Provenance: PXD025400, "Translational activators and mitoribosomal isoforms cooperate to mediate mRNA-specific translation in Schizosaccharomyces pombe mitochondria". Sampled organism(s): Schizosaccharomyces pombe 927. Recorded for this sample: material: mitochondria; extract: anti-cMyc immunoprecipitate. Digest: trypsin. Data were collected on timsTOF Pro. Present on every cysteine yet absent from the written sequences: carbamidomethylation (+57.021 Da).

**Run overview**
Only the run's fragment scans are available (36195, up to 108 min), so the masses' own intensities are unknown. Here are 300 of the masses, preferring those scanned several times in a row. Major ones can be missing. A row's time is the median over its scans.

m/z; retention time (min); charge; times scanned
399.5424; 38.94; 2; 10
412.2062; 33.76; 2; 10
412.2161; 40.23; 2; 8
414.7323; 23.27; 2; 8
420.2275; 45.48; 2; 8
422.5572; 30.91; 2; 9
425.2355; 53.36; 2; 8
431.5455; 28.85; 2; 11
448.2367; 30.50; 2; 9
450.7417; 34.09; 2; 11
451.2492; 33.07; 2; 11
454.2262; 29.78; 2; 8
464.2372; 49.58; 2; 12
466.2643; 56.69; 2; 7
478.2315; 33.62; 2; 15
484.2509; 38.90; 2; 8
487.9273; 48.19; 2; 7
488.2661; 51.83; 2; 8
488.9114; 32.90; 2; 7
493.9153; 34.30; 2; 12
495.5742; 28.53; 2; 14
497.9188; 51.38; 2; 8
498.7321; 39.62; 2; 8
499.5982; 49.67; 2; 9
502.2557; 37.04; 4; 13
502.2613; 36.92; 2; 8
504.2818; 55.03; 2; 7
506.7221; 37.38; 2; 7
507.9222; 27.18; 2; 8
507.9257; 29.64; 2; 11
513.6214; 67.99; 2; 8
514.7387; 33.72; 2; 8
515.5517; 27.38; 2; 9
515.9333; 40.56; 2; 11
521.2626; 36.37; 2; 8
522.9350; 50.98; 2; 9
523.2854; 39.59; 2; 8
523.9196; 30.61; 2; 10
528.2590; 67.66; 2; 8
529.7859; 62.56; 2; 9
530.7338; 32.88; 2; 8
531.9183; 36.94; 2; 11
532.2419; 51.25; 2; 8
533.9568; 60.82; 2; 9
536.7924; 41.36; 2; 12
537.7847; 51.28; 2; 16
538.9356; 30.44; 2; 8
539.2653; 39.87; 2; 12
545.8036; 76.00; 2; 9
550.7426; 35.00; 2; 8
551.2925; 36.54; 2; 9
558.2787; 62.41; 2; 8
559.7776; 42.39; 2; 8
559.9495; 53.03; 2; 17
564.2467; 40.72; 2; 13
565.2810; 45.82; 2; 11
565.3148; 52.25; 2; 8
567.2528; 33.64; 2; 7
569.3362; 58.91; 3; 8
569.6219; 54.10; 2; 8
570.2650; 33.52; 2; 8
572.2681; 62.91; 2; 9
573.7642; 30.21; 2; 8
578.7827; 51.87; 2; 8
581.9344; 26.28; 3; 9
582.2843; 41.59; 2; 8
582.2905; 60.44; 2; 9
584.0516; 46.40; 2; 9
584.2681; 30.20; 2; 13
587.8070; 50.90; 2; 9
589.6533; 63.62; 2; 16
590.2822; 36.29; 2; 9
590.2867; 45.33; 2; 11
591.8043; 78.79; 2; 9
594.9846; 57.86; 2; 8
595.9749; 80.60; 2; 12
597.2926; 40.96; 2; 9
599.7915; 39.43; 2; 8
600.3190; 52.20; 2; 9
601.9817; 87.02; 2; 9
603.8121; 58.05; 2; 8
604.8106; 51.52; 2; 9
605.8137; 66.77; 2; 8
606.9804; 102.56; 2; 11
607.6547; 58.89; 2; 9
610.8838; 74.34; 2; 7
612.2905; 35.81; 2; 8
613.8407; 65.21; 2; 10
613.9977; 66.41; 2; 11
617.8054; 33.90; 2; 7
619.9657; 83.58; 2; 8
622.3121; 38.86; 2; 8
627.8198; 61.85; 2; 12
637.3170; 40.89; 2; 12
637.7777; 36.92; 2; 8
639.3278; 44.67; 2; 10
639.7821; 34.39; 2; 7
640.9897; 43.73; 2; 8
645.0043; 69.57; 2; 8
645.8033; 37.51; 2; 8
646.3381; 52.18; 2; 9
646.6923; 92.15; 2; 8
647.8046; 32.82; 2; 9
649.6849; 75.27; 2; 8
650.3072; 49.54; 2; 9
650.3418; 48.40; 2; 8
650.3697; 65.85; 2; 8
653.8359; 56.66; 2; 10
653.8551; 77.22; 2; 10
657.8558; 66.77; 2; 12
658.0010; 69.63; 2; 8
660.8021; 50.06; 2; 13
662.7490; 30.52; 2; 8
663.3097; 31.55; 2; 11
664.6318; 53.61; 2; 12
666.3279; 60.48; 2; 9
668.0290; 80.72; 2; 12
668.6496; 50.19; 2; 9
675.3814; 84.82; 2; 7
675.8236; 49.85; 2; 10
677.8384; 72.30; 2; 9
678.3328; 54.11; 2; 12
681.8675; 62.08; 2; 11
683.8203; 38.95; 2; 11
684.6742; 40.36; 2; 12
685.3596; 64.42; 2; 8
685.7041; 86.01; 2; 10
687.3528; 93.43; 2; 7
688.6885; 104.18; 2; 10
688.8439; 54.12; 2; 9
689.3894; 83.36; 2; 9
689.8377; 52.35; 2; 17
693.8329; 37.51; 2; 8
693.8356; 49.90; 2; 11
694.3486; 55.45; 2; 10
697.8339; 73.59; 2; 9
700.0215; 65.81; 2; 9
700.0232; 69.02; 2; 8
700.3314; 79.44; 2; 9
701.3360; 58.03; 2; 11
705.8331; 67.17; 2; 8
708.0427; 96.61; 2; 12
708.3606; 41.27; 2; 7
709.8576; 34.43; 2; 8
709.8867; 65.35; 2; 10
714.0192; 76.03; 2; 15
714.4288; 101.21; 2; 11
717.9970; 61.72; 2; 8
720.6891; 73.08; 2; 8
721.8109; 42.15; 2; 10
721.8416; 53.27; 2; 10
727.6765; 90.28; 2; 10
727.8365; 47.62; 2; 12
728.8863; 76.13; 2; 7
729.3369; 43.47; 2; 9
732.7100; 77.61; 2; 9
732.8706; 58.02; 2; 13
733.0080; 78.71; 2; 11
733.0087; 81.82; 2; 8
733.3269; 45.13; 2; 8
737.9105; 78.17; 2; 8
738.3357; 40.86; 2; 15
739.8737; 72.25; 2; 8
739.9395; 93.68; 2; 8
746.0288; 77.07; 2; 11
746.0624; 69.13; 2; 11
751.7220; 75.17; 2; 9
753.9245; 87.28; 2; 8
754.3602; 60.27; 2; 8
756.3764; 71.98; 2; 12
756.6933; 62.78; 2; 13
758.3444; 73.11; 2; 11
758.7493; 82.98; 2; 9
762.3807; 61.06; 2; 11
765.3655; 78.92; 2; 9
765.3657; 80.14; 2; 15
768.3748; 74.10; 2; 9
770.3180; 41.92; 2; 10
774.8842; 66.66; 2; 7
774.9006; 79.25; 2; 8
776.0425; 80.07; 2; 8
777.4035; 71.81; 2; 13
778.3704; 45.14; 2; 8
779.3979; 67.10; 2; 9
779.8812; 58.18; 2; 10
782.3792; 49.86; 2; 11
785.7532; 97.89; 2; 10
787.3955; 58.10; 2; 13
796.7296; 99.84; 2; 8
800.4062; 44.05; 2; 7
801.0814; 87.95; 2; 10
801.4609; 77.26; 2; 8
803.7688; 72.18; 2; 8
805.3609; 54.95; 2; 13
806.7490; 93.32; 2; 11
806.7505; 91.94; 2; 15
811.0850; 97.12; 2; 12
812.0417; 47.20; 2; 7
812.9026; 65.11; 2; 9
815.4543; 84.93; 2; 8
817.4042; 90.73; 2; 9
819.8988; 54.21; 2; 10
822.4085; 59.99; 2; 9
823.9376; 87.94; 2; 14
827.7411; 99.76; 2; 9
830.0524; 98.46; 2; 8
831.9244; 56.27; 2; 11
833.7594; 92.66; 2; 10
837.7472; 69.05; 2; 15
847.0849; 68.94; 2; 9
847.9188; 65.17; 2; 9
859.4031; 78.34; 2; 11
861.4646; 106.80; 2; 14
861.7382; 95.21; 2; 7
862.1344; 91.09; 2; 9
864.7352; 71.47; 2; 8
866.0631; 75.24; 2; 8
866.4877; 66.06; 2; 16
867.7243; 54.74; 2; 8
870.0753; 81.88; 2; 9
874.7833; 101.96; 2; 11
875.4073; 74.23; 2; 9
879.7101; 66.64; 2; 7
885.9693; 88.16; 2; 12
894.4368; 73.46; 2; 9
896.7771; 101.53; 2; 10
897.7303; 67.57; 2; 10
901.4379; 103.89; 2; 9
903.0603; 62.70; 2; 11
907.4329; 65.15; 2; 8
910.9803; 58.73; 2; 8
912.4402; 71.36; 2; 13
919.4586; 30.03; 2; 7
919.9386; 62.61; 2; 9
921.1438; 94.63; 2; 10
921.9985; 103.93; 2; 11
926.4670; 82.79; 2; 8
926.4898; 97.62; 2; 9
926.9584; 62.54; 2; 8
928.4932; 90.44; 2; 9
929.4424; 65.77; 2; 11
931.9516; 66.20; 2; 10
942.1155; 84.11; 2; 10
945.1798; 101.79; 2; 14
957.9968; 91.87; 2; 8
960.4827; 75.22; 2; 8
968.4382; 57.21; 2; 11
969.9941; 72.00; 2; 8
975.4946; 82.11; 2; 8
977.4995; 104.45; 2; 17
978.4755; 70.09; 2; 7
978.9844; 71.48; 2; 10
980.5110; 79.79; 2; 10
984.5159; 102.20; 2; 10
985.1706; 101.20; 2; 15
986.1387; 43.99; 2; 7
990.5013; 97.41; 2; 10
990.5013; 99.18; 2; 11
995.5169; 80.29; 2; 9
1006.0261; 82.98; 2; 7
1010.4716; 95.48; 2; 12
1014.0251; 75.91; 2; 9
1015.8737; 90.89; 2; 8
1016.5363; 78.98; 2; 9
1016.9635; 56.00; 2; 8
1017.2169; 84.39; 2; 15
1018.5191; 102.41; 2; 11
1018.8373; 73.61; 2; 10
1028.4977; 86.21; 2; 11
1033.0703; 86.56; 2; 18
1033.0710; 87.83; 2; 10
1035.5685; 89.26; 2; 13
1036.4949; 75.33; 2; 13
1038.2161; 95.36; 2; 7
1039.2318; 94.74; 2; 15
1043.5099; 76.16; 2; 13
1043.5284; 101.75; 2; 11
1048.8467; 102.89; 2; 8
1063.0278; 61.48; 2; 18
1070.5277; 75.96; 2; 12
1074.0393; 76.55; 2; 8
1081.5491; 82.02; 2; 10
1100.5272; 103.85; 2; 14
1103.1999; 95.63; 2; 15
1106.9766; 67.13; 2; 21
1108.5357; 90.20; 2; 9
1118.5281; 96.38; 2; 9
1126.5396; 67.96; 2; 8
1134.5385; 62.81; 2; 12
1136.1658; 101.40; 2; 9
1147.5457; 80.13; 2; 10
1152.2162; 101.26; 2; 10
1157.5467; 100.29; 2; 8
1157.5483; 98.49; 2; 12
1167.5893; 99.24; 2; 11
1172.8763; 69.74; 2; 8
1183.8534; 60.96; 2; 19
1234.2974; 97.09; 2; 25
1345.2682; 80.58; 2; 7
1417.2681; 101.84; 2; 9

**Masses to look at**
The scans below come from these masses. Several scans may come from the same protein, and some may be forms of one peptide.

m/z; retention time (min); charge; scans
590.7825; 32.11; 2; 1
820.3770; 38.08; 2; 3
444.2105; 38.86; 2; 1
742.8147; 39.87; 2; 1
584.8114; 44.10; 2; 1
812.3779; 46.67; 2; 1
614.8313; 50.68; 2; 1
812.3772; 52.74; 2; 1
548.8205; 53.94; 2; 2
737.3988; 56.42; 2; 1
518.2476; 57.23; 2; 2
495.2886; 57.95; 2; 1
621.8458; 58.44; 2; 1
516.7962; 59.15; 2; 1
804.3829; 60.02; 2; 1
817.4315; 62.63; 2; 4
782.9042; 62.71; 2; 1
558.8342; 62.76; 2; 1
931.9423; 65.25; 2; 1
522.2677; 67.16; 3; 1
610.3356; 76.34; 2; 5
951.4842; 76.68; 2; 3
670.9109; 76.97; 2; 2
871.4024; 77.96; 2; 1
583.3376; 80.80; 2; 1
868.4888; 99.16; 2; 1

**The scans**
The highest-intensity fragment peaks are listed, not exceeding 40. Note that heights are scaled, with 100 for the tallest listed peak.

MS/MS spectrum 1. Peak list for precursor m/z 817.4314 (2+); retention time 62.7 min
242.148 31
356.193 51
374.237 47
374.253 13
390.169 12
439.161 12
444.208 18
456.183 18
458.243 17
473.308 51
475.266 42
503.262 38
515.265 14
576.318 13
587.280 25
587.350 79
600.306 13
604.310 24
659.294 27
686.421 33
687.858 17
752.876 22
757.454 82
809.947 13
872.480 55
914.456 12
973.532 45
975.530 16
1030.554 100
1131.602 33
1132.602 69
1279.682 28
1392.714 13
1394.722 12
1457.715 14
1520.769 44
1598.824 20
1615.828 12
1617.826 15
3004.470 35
Candidate: LQNFTGTDAVNVGVAK (very high, 99%)
From: Vesicular-fusion protein sec18 (sec18, Q9P7Q4)
Annotated peaks: 374.237 y4; 473.308 y5; 587.350 y6; 686.421 y7; 757.454 y8; 872.480 y9; 973.532 y10; 1030.554 y11; 1131.602 y12; 1392.714 y14; 1520.769 y15; 242.148 b2; 356.193 b3; 503.262 b4; 604.310 b5; 687.858 y14-H2O++; 587.280 b5-NH3; 475.266 a4; 576.318 a5

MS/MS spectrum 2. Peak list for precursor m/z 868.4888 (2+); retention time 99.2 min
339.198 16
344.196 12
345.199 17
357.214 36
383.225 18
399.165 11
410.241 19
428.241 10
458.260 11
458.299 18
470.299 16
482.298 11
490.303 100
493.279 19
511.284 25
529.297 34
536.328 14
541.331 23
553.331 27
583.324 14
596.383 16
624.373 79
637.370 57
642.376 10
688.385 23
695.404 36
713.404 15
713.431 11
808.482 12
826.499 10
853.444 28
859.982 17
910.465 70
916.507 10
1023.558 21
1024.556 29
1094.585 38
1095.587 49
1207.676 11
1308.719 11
Candidate: TALAATIALGSEFPFVK (very high, 99%)
From: Vesicular-fusion protein sec18 (sec18, Q9P7Q4)
Annotated peaks: 490.303 y4; 637.370 y5; 853.444 y7; 910.465 y8; 1023.558 y9; 1094.585 y10; 1207.676 y11; 1308.719 y12; 357.214 b4; 529.297 b6; 642.376 b7; 826.499 b9; 339.198 b4-H2O; 410.241 b5-H2O; 511.284 b6-H2O; 624.373 b7-H2O; 695.404 b8-H2O; 344.196 int PFV; 1095.587 y10 isotope

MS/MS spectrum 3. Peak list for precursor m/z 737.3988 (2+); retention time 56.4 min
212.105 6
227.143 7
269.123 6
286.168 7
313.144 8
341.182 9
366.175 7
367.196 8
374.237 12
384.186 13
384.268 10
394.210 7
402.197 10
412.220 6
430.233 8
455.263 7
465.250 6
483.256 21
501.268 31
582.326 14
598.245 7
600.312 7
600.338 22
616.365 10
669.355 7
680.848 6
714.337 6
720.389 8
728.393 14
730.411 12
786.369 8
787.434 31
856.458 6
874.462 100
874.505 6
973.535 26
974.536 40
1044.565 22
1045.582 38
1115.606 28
Candidate: VGTTAAVSGNLENIK (very high, 99%)
From: Vesicular-fusion protein sec18 (sec18, Q9P7Q4)
Annotated peaks: 374.237 y3; 616.365 y5; 730.411 y6; 787.434 y7; 874.462 y8; 973.535 y9; 1044.565 y10; 1115.606 y11; 430.233 b5; 501.268 b6; 600.338 b7; 856.458 y8-H2O; 600.312 y12-NH3++; 341.182 b4-H2O; 412.220 b5-H2O; 483.256 b6-H2O; 582.326 b7-H2O; 669.355 b8-H2O; 728.393 p-H2O++

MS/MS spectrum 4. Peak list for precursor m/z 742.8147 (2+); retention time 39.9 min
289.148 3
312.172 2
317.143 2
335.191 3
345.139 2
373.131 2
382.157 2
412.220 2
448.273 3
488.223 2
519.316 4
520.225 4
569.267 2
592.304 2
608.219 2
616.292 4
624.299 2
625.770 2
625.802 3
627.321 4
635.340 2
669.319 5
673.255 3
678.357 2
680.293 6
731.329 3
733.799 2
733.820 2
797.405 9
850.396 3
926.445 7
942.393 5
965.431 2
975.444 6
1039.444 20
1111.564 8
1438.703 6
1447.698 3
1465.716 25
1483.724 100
Candidate: TTNEPFDGEEM(ox)AK (high, 90%)
From: Vesicular-fusion protein sec18 (sec18, Q9P7Q4)
Annotated peaks: 680.293 y6; 942.393 y8; 1039.444 y9; 520.225 y9++; 317.143 b3; 616.292 y6-CH4SO; 975.444 y9-CH4SO; 488.223 y9-CH4SO++; 289.148 a3

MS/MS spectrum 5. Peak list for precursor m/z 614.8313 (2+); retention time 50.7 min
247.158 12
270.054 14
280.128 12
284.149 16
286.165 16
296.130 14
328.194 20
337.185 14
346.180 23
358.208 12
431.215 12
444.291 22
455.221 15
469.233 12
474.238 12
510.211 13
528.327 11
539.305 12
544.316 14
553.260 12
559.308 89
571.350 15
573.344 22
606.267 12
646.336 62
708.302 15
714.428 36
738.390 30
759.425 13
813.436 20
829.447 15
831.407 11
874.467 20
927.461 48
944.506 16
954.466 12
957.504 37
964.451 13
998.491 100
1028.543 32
Candidate: GLNANISPVESK (high, 90%)
From: t-SNARE affecting a late Golgi compartment protein 2 (tlg2, Q9P6P1)
Annotated peaks: 559.308 y5; 646.336 y6; 759.425 y7; 944.506 y9; 927.461 y9-NH3

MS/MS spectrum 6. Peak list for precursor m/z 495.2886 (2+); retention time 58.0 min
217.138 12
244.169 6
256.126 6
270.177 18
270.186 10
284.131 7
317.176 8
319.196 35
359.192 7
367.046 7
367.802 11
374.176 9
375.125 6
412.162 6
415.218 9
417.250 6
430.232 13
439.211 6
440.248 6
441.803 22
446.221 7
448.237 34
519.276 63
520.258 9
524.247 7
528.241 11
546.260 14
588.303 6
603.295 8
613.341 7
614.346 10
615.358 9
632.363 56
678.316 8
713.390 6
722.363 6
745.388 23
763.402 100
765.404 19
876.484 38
Candidate: ILMIAETAK (very high, 99%)
From: Vesicular-fusion protein sec18 (sec18, Q9P7Q4)
Annotated peaks: 319.196 y3; 448.237 y4; 519.276 y5; 632.363 y6; 763.402 y7; 876.484 y8; 430.232 y4-H2O; 614.346 y6-H2O; 745.388 y7-H2O; 415.218 int IAET

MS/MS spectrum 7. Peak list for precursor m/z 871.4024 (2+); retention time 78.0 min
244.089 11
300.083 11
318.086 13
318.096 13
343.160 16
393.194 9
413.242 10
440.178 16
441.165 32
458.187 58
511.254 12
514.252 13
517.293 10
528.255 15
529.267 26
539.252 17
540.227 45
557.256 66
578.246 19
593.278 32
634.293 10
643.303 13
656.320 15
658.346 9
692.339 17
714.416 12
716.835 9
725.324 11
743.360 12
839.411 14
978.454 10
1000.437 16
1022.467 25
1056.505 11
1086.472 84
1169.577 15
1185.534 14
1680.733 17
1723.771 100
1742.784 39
Candidate: QDVDVVSCFVEAM(ox)AR (very high, 99%)
From: Vesicular-fusion protein sec18 (sec18, Q9P7Q4)
Annotated peaks: 393.194 y3; 593.278 y5; 692.339 y6; 839.411 y7; 1086.472 y9; 1185.534 y10; 244.089 b2; 343.160 b3; 458.187 b4; 557.256 b5; 656.320 b6; 743.360 b7; 1022.467 y9-CH4SO; 634.293 y11-NH3++; 440.178 b4-H2O; 441.165 b4-NH3; 539.252 b5-H2O; 540.227 b5-NH3; 413.242 int VDVV

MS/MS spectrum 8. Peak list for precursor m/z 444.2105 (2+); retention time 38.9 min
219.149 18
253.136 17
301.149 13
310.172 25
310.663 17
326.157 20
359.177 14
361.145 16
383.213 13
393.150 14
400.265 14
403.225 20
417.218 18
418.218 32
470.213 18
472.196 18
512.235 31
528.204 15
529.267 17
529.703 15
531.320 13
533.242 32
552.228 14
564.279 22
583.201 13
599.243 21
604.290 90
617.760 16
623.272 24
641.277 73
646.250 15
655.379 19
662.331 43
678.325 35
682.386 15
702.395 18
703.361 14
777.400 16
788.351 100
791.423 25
Candidate: VFEDSYK (moderate, 75%)
From: Vesicular-fusion protein sec18 (sec18, Q9P7Q4), if the peptide is right
Annotated peaks: 310.172 y2; 512.235 y4; 641.277 y5; 788.351 y6; 623.272 y5-H2O; 219.149 a2

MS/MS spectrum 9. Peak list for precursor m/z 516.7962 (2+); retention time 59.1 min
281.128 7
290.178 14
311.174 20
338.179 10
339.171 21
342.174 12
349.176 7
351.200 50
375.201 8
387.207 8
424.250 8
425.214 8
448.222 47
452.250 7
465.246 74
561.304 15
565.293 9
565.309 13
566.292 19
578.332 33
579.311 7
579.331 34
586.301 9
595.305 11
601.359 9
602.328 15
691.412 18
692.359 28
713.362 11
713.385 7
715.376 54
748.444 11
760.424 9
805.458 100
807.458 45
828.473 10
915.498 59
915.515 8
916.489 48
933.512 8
Candidate: VQGGIINFGK (very high, 99%)
From: Vesicular-fusion protein sec18 (sec18, Q9P7Q4)
Annotated peaks: 351.200 y3; 465.246 y4; 578.332 y5; 691.412 y6; 748.444 y7; 805.458 y8; 933.512 y9; 342.174 b4; 448.222 y4-NH3; 561.304 y5-NH3; 916.489 y9-NH3; 375.201 int INF

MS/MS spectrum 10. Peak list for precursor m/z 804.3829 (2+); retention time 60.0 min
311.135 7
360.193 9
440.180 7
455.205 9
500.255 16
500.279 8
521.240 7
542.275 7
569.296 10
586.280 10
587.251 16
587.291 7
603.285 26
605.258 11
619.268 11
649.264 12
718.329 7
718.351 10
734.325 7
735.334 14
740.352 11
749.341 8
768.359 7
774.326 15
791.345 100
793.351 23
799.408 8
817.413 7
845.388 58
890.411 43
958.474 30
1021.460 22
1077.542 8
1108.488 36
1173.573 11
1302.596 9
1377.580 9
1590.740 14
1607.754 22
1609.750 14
Candidate: LVSAESMVGMNENAR (very high, 99%)
From: Vesicular-fusion protein sec18 (sec18, Q9P7Q4)
Annotated peaks: 603.285 y5; 734.325 y6; 791.345 y7; 890.411 y8; 1021.460 y9; 1108.488 y10; 619.268 y11++; 500.279 b5; 718.351 b7; 817.413 b8; 774.326 y7-NH3; 1377.580 y13-H2O; 569.296 b6-H2O; 799.408 b8-H2O; 1607.754 p

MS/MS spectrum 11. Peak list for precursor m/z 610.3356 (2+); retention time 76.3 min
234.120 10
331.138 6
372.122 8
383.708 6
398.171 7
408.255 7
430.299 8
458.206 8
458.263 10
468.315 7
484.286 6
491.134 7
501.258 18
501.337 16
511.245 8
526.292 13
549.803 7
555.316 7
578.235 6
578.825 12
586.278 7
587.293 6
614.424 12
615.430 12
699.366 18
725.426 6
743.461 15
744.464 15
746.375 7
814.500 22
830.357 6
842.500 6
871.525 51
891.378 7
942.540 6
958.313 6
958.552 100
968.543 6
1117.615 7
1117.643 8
Candidate: NFSGAEIAGLIK (very high, 99%)
From: Vesicular-fusion protein sec18 (sec18, Q9P7Q4)
Annotated peaks: 430.299 y4; 501.337 y5; 614.424 y6; 743.461 y7; 814.500 y8; 871.525 y9; 958.552 y10; 331.138 b3-H2O; 830.357 b9-NH3; 234.120 a2

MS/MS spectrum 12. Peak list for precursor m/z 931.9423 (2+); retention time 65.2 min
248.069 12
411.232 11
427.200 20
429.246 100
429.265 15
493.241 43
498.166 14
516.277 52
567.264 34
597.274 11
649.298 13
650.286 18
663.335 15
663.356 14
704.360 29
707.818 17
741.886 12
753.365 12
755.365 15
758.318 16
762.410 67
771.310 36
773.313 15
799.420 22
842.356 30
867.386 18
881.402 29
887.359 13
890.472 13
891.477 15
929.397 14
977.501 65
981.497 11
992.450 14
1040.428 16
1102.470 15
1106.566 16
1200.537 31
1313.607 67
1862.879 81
Candidate: LFCSSYQSQVFSPGQK (high, 90%)
From: Vesicular-fusion protein sec18 (sec18, Q9P7Q4)
Annotated peaks: 429.246 y4; 516.277 y5; 762.410 y7; 890.472 y8; 977.501 y9; 758.318 b6; 1200.537 b10; 411.232 y4-H2O; 1862.879 p; 498.166 int CSSY

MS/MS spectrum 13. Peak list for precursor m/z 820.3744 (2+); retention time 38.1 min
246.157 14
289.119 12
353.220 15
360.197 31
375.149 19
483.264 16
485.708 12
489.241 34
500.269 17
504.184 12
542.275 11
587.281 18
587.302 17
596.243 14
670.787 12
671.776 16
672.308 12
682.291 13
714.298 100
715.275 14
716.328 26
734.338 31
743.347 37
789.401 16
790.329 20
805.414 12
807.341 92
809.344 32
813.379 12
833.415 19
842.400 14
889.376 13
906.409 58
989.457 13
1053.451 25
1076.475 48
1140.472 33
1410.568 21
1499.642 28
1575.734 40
Relative to scan 10, this peptide measures about 31.98 Da heavier. Shared peaks include scan 10's b5. Moved by the same mass: scan 10's y9 to 1053.451, y10 to 1140.472.
Candidate: LVSAESM(ox)VGM(ox)NENAR (very high, 99%)
From: Vesicular-fusion protein sec18 (sec18, Q9P7Q4)
Annotated peaks: 246.157 y2; 360.197 y3; 489.241 y4; 807.341 y7; 906.409 y8; 1053.451 y9; 1140.472 y10; 670.787 y12++; 714.298 y13++; 500.269 b5; 587.302 b6; 734.338 b7; 833.415 b8; 743.347 y7-CH4SO; 790.329 y7-NH3; 889.376 y8-NH3; 1076.475 y10-CH4SO; 1410.568 y13-NH3; 353.220 b4-H2O; 716.328 b7-H2O; 805.414 a8; 375.149 int SAES

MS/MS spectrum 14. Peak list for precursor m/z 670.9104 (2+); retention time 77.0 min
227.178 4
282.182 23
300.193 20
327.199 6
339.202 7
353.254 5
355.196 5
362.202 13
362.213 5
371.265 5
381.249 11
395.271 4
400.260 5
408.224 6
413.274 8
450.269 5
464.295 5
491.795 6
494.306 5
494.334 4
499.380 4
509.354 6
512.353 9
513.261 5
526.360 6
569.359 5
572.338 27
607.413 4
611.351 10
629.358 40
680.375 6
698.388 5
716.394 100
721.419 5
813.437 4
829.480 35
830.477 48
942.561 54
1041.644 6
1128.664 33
Candidate: LVSVLLSGPIASGK (very high, 99%)
From: Vesicular-fusion protein sec18 (sec18, Q9P7Q4)
Annotated peaks: 362.202 y4; 572.338 y6; 629.358 y7; 716.394 y8; 829.480 y9; 942.561 y10; 1041.644 y11; 1128.664 y12; 300.193 b3; 512.353 b5; 611.351 y7-H2O; 698.388 y8-H2O; 282.182 b3-H2O; 381.249 b4-H2O; 494.334 b5-H2O; 607.413 b6-H2O; 339.202 int GPIA; 355.196 int LSGP; 413.274 int SVLL

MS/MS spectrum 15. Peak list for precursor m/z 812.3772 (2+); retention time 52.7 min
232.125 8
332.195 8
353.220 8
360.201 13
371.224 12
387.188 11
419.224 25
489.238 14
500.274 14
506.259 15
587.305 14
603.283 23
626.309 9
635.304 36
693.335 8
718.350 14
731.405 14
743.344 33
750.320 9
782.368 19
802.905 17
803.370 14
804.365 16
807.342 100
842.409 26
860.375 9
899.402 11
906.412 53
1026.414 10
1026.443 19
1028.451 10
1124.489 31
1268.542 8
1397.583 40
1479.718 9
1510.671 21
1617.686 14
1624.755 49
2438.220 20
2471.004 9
Compared with scan 13, this peptide measures about 15.99 Da lighter. Shared peaks include scan 13's b5, b6, y3, y4, y7 and y8. Moved by the same mass: that scan's b7 to 718.350, y10 to 1124.489.
Candidate: LVSAESMVGM(ox)NENAR (very high, 99%)
From: Vesicular-fusion protein sec18 (sec18, Q9P7Q4)
Annotated peaks: 360.201 y3; 489.238 y4; 603.283 y5; 750.320 y6; 807.342 y7; 906.412 y8; 1124.489 y10; 1510.671 y14; 371.224 b4; 500.274 b5; 587.305 b6; 718.350 b7; 743.344 y7-CH4SO; 842.409 y8-CH4SO; 353.220 b4-H2O; 803.370 p-H2O++; 387.188 int VSAE

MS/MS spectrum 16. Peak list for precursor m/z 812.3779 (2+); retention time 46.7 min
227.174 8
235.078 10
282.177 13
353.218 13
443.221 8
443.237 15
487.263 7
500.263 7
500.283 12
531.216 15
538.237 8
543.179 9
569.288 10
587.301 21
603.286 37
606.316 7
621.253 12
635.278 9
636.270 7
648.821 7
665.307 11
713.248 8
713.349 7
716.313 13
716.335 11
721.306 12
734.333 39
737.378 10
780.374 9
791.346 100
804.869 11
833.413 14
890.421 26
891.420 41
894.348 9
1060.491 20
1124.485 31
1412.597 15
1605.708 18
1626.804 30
Same precursor as scan 15, but 6 min earlier. A modification may sit on another residue here, which would move the fragments between the two sites. The peaks in common include scan 15's b5, b6, y5 and y10.
Candidate: LVSAESM(ox)VGMNENAR (high, 90%)
From: Vesicular-fusion protein sec18 (sec18, Q9P7Q4)
Annotated peaks: 603.286 y5; 791.346 y7; 1124.485 y10; 500.263 b5; 587.301 b6; 734.333 b7; 833.413 b8; 890.421 b9; 716.313 y6-H2O; 282.177 b3-H2O; 353.218 b4-H2O; 569.288 b6-H2O; 716.335 b7-H2O; 780.374 p-CH4SO++

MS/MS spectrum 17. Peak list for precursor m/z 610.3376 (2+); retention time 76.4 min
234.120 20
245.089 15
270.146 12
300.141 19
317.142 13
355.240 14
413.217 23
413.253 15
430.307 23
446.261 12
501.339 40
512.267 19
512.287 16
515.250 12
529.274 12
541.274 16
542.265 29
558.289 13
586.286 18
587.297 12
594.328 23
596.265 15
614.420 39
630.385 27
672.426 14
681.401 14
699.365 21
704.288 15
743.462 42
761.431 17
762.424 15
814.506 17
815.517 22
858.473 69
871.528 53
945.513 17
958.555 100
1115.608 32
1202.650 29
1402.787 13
The same precursor as scan 11 and at about the same time. The peaks in common include that scan's y4, y5, y6, y7, y8, y9 and y10.
Candidate: NFSGAEIAGLIK (very high, 99%)
From: Vesicular-fusion protein sec18 (sec18, Q9P7Q4)
Annotated peaks: 430.307 y4; 501.339 y5; 614.420 y6; 743.462 y7; 814.506 y8; 871.528 y9; 958.555 y10; 245.089 b2-NH3; 234.120 a2

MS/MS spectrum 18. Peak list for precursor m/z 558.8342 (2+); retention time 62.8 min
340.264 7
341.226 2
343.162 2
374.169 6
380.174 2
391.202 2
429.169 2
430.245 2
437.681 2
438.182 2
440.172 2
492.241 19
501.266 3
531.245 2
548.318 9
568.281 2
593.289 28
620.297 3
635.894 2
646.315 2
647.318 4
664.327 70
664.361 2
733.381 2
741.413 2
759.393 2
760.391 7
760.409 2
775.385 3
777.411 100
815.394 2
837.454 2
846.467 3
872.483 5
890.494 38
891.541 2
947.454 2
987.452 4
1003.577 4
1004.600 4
Candidate: LLILATTSER (very high, 99%)
From: Vesicular-fusion protein sec18 (sec18, Q9P7Q4)
Annotated peaks: 492.241 y4; 593.289 y5; 664.327 y6; 777.411 y7; 890.494 y8; 1003.577 y9; 374.169 y3-NH3; 646.315 y6-H2O; 759.393 y7-H2O; 760.391 y7-NH3; 872.483 y8-H2O

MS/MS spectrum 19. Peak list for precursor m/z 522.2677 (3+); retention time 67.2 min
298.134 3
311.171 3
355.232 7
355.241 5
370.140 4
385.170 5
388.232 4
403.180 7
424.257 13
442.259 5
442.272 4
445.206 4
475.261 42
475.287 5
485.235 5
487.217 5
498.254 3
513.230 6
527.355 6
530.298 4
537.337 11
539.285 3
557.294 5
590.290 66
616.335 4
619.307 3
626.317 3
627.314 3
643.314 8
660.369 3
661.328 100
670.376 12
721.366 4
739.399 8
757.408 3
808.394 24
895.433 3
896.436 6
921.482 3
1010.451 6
Candidate: IIQSIDSFADSNVR (very high, 99%)
From: Vesicular-fusion protein sec18 (sec18, Q9P7Q4)
Annotated peaks: 388.232 y3; 475.261 y4; 590.290 y5; 661.328 y6; 808.394 y7; 895.433 y8; 1010.451 y9; 355.232 b3; 442.272 b4; 670.376 b6; 757.408 b7; 643.314 y6-H2O; 424.257 b4-H2O; 537.337 b5-H2O; 739.399 b7-H2O; 403.180 int SIDS

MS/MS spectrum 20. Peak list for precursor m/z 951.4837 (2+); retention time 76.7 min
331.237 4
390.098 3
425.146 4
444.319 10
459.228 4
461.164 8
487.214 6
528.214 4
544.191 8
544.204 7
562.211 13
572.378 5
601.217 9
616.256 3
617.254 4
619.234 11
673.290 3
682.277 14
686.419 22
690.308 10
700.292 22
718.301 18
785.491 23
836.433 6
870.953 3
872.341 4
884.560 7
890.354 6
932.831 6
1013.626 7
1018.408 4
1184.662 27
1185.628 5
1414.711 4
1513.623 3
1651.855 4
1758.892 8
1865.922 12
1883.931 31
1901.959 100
Candidate: GSSGGDTGVGDQVVNQLLAK (very high, 99%)
From: Vesicular-fusion protein sec18 (sec18, Q9P7Q4)
Annotated peaks: 331.237 y3; 444.319 y4; 572.378 y5; 686.419 y6; 785.491 y7; 884.560 y8; 1184.662 y11; 461.164 b6; 562.211 b7; 619.234 b8; 718.301 b9; 890.354 b11; 1018.408 b12; 870.953 y18-NH3++; 544.204 b7-H2O; 601.217 b8-H2O; 700.292 b9-H2O; 872.341 b11-H2O; 690.308 a9; 1901.959 p

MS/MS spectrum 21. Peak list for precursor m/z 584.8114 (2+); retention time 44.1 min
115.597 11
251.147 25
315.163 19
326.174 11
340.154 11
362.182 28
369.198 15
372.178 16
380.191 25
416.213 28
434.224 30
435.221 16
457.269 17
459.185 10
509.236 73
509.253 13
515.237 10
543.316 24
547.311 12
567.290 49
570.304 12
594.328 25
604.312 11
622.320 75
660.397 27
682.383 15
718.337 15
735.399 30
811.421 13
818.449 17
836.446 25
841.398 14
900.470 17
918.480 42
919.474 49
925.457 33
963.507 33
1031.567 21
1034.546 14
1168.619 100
Candidate: HIEEIITEGK (very high, 99%)
From: Vesicular-fusion protein sec18 (sec18, Q9P7Q4)
Annotated peaks: 434.224 y4; 547.311 y5; 660.397 y6; 918.480 y8; 1031.567 y9; 251.147 b2; 380.191 b3; 509.236 b4; 622.320 b5; 735.399 b6; 836.446 b7; 315.163 y3-H2O; 416.213 y4-H2O; 900.470 y8-H2O; 362.182 b3-H2O; 604.312 b5-H2O; 818.449 b7-H2O; 594.328 a5; 1168.619 p; 372.178 int IEE; 457.269 int EIIT

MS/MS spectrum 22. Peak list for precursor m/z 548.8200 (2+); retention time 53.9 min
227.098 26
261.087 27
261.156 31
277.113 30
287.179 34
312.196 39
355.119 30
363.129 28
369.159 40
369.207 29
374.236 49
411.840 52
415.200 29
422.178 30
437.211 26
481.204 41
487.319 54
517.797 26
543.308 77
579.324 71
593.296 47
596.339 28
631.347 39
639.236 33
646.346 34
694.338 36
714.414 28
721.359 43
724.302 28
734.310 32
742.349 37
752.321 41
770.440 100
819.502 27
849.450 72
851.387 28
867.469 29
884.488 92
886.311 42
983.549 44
Candidate: IVNGPEILNK (very high, 99%)
From: Vesicular-fusion protein sec18 (sec18, Q9P7Q4)
Annotated peaks: 261.156 y2; 374.236 y3; 487.319 y4; 770.440 y7; 884.488 y8; 983.549 y9; 867.469 y8-NH3; 593.296 b6-NH3

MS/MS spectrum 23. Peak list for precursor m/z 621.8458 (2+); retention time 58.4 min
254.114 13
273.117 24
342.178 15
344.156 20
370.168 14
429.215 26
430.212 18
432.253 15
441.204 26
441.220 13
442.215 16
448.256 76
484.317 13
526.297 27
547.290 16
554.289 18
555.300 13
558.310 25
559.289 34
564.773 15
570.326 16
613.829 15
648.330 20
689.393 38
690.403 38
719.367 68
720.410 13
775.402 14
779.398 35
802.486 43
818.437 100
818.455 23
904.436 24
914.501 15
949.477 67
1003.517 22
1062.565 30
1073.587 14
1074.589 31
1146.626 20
Candidate: PASNAILQPGFK (high, 85%)
From: Vesicular-fusion protein sec18 (sec18, Q9P7Q4)
Annotated peaks: 448.256 y4; 689.393 y6; 802.486 y7; 1074.589 y10; 370.168 b4; 441.204 b5; 554.289 b6; 559.289 y5-NH3; 342.178 a4; 526.297 a6; 273.117 int ASN; 344.156 int ASNA

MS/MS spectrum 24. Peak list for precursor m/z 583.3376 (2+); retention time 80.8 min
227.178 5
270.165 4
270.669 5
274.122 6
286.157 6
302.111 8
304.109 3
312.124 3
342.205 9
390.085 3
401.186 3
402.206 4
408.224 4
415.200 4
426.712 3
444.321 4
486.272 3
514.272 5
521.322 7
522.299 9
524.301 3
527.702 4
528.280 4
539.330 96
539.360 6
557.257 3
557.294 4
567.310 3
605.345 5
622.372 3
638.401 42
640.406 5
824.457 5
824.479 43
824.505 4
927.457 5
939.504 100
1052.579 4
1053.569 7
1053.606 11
Candidate: IIDWVPIGPR (very high, 99%)
From: Vesicular-fusion protein sec18 (sec18, Q9P7Q4)
Annotated peaks: 539.330 y5; 270.165 y5++; 638.401 y6; 824.479 y7; 939.504 y8; 1052.579 y9; 227.178 b2; 342.205 b3; 528.280 b4; 522.299 y5-NH3; 286.157 int WV; 415.200 int IDW

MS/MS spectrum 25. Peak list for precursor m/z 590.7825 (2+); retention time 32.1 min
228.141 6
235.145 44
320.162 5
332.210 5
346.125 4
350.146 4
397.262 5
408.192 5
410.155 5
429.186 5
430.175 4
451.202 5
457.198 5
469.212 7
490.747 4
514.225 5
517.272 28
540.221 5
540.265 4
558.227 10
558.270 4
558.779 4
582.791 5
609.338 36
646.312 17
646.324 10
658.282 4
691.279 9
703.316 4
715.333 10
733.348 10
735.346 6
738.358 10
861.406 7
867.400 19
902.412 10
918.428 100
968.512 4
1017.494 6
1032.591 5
Candidate: YVGQSEENVR (very high, 99%)
From: Vesicular-fusion protein sec18 (sec18, Q9P7Q4)
Annotated peaks: 517.272 y4; 646.312 y5; 733.348 y6; 861.406 y7; 918.428 y8; 1017.494 y9; 320.162 b3; 715.333 y6-H2O; 451.202 y8-NH3++; 235.145 a2; 346.125 int SEE

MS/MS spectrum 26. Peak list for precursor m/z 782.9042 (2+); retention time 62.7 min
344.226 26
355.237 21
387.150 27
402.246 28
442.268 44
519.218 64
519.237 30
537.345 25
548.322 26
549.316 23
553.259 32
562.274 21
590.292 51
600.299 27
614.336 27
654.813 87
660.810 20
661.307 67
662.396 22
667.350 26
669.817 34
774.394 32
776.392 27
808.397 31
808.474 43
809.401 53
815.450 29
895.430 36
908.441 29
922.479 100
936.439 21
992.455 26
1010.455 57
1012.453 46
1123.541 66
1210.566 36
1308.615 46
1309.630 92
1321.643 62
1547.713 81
The same neutral mass as scan 19, in a different charge state, but 4 min earlier. The peaks in common include that scan's b3, b4, y5, y7, y8 and y9.
Candidate: IIQSIDSFADSNVR (very high, 99%)
From: Vesicular-fusion protein sec18 (sec18, Q9P7Q4)
Annotated peaks: 590.292 y5; 808.397 y7; 895.430 y8; 1010.455 y9; 1123.541 y10; 562.274 y10++; 1210.566 y11; 669.817 y12++; 355.237 b3; 442.268 b4; 992.455 y9-H2O; 660.810 y12-H2O++; 661.307 y12-NH3++; 537.345 b5-H2O; 774.394 p-NH3++

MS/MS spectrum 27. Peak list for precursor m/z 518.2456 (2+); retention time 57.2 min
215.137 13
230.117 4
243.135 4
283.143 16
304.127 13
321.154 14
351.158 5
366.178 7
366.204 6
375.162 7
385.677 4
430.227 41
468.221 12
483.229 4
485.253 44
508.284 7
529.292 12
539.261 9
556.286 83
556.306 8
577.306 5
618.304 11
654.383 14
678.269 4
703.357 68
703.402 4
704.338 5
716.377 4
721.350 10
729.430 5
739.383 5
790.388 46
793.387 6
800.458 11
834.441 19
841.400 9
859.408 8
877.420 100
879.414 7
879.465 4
Candidate: SASSFAFYR (very high, 99%)
From: Vesicular-fusion protein sec18 (sec18, Q9P7Q4)
Annotated peaks: 485.253 y3; 556.286 y4; 703.357 y5; 790.388 y6; 877.420 y7; 321.154 y2-NH3; 468.221 y3-NH3; 539.261 y4-NH3; 859.408 y7-H2O; 366.178 int FAF

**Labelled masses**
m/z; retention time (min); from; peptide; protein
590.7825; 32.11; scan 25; YVGQSEENVR; sec18
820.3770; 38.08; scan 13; LVSAESM(ox)VGM(ox)NENAR; sec18
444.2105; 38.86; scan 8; VFEDSYK (uncertain); sec18, if the peptide is right
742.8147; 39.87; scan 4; TTNEPFDGEEM(ox)AK; sec18
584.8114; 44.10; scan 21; HIEEIITEGK; sec18
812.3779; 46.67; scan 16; LVSAESM(ox)VGMNENAR; sec18
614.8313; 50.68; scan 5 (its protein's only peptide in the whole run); GLNANISPVESK; tlg2 (rests on one peptide)
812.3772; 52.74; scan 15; LVSAESMVGM(ox)NENAR; sec18
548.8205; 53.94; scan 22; IVNGPEILNK; sec18
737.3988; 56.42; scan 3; VGTTAAVSGNLENIK; sec18
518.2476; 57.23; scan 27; SASSFAFYR; sec18
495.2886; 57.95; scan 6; ILMIAETAK; sec18
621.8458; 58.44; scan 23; PASNAILQPGFK; sec18
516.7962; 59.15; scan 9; VQGGIINFGK; sec18
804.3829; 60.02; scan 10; LVSAESMVGMNENAR; sec18
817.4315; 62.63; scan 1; LQNFTGTDAVNVGVAK; sec18
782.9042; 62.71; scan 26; IIQSIDSFADSNVR; sec18
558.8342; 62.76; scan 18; LLILATTSER; sec18
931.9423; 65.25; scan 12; LFCSSYQSQVFSPGQK; sec18
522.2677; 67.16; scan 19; IIQSIDSFADSNVR; sec18
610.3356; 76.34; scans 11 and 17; NFSGAEIAGLIK; sec18
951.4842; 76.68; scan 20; GSSGGDTGVGDQVVNQLLAK; sec18
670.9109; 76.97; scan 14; LVSVLLSGPIASGK; sec18
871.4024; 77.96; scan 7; QDVDVVSCFVEAM(ox)AR; sec18
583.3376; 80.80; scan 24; IIDWVPIGPR; sec18
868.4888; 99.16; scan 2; TALAATIALGSEFPFVK; sec18

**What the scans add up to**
- Scans 1, 2, 3, 4, 6, 7, 9, 10, 11, 12, 13, 14, 15, 16, 17, 18, 19, 20, 21, 22, 23, 24, 25, 26 and 27: 20 peptides of Vesicular-fusion protein sec18 (sec18, Q9P7Q4). These scans cover residues 159-187, 254-265, 335-354, 389-408, 486-506, 510-524, 552-571, 585-630, 657-666, 689-698, 728-741 and 748-787 of its 792 residues. Scan 8 may belong here too.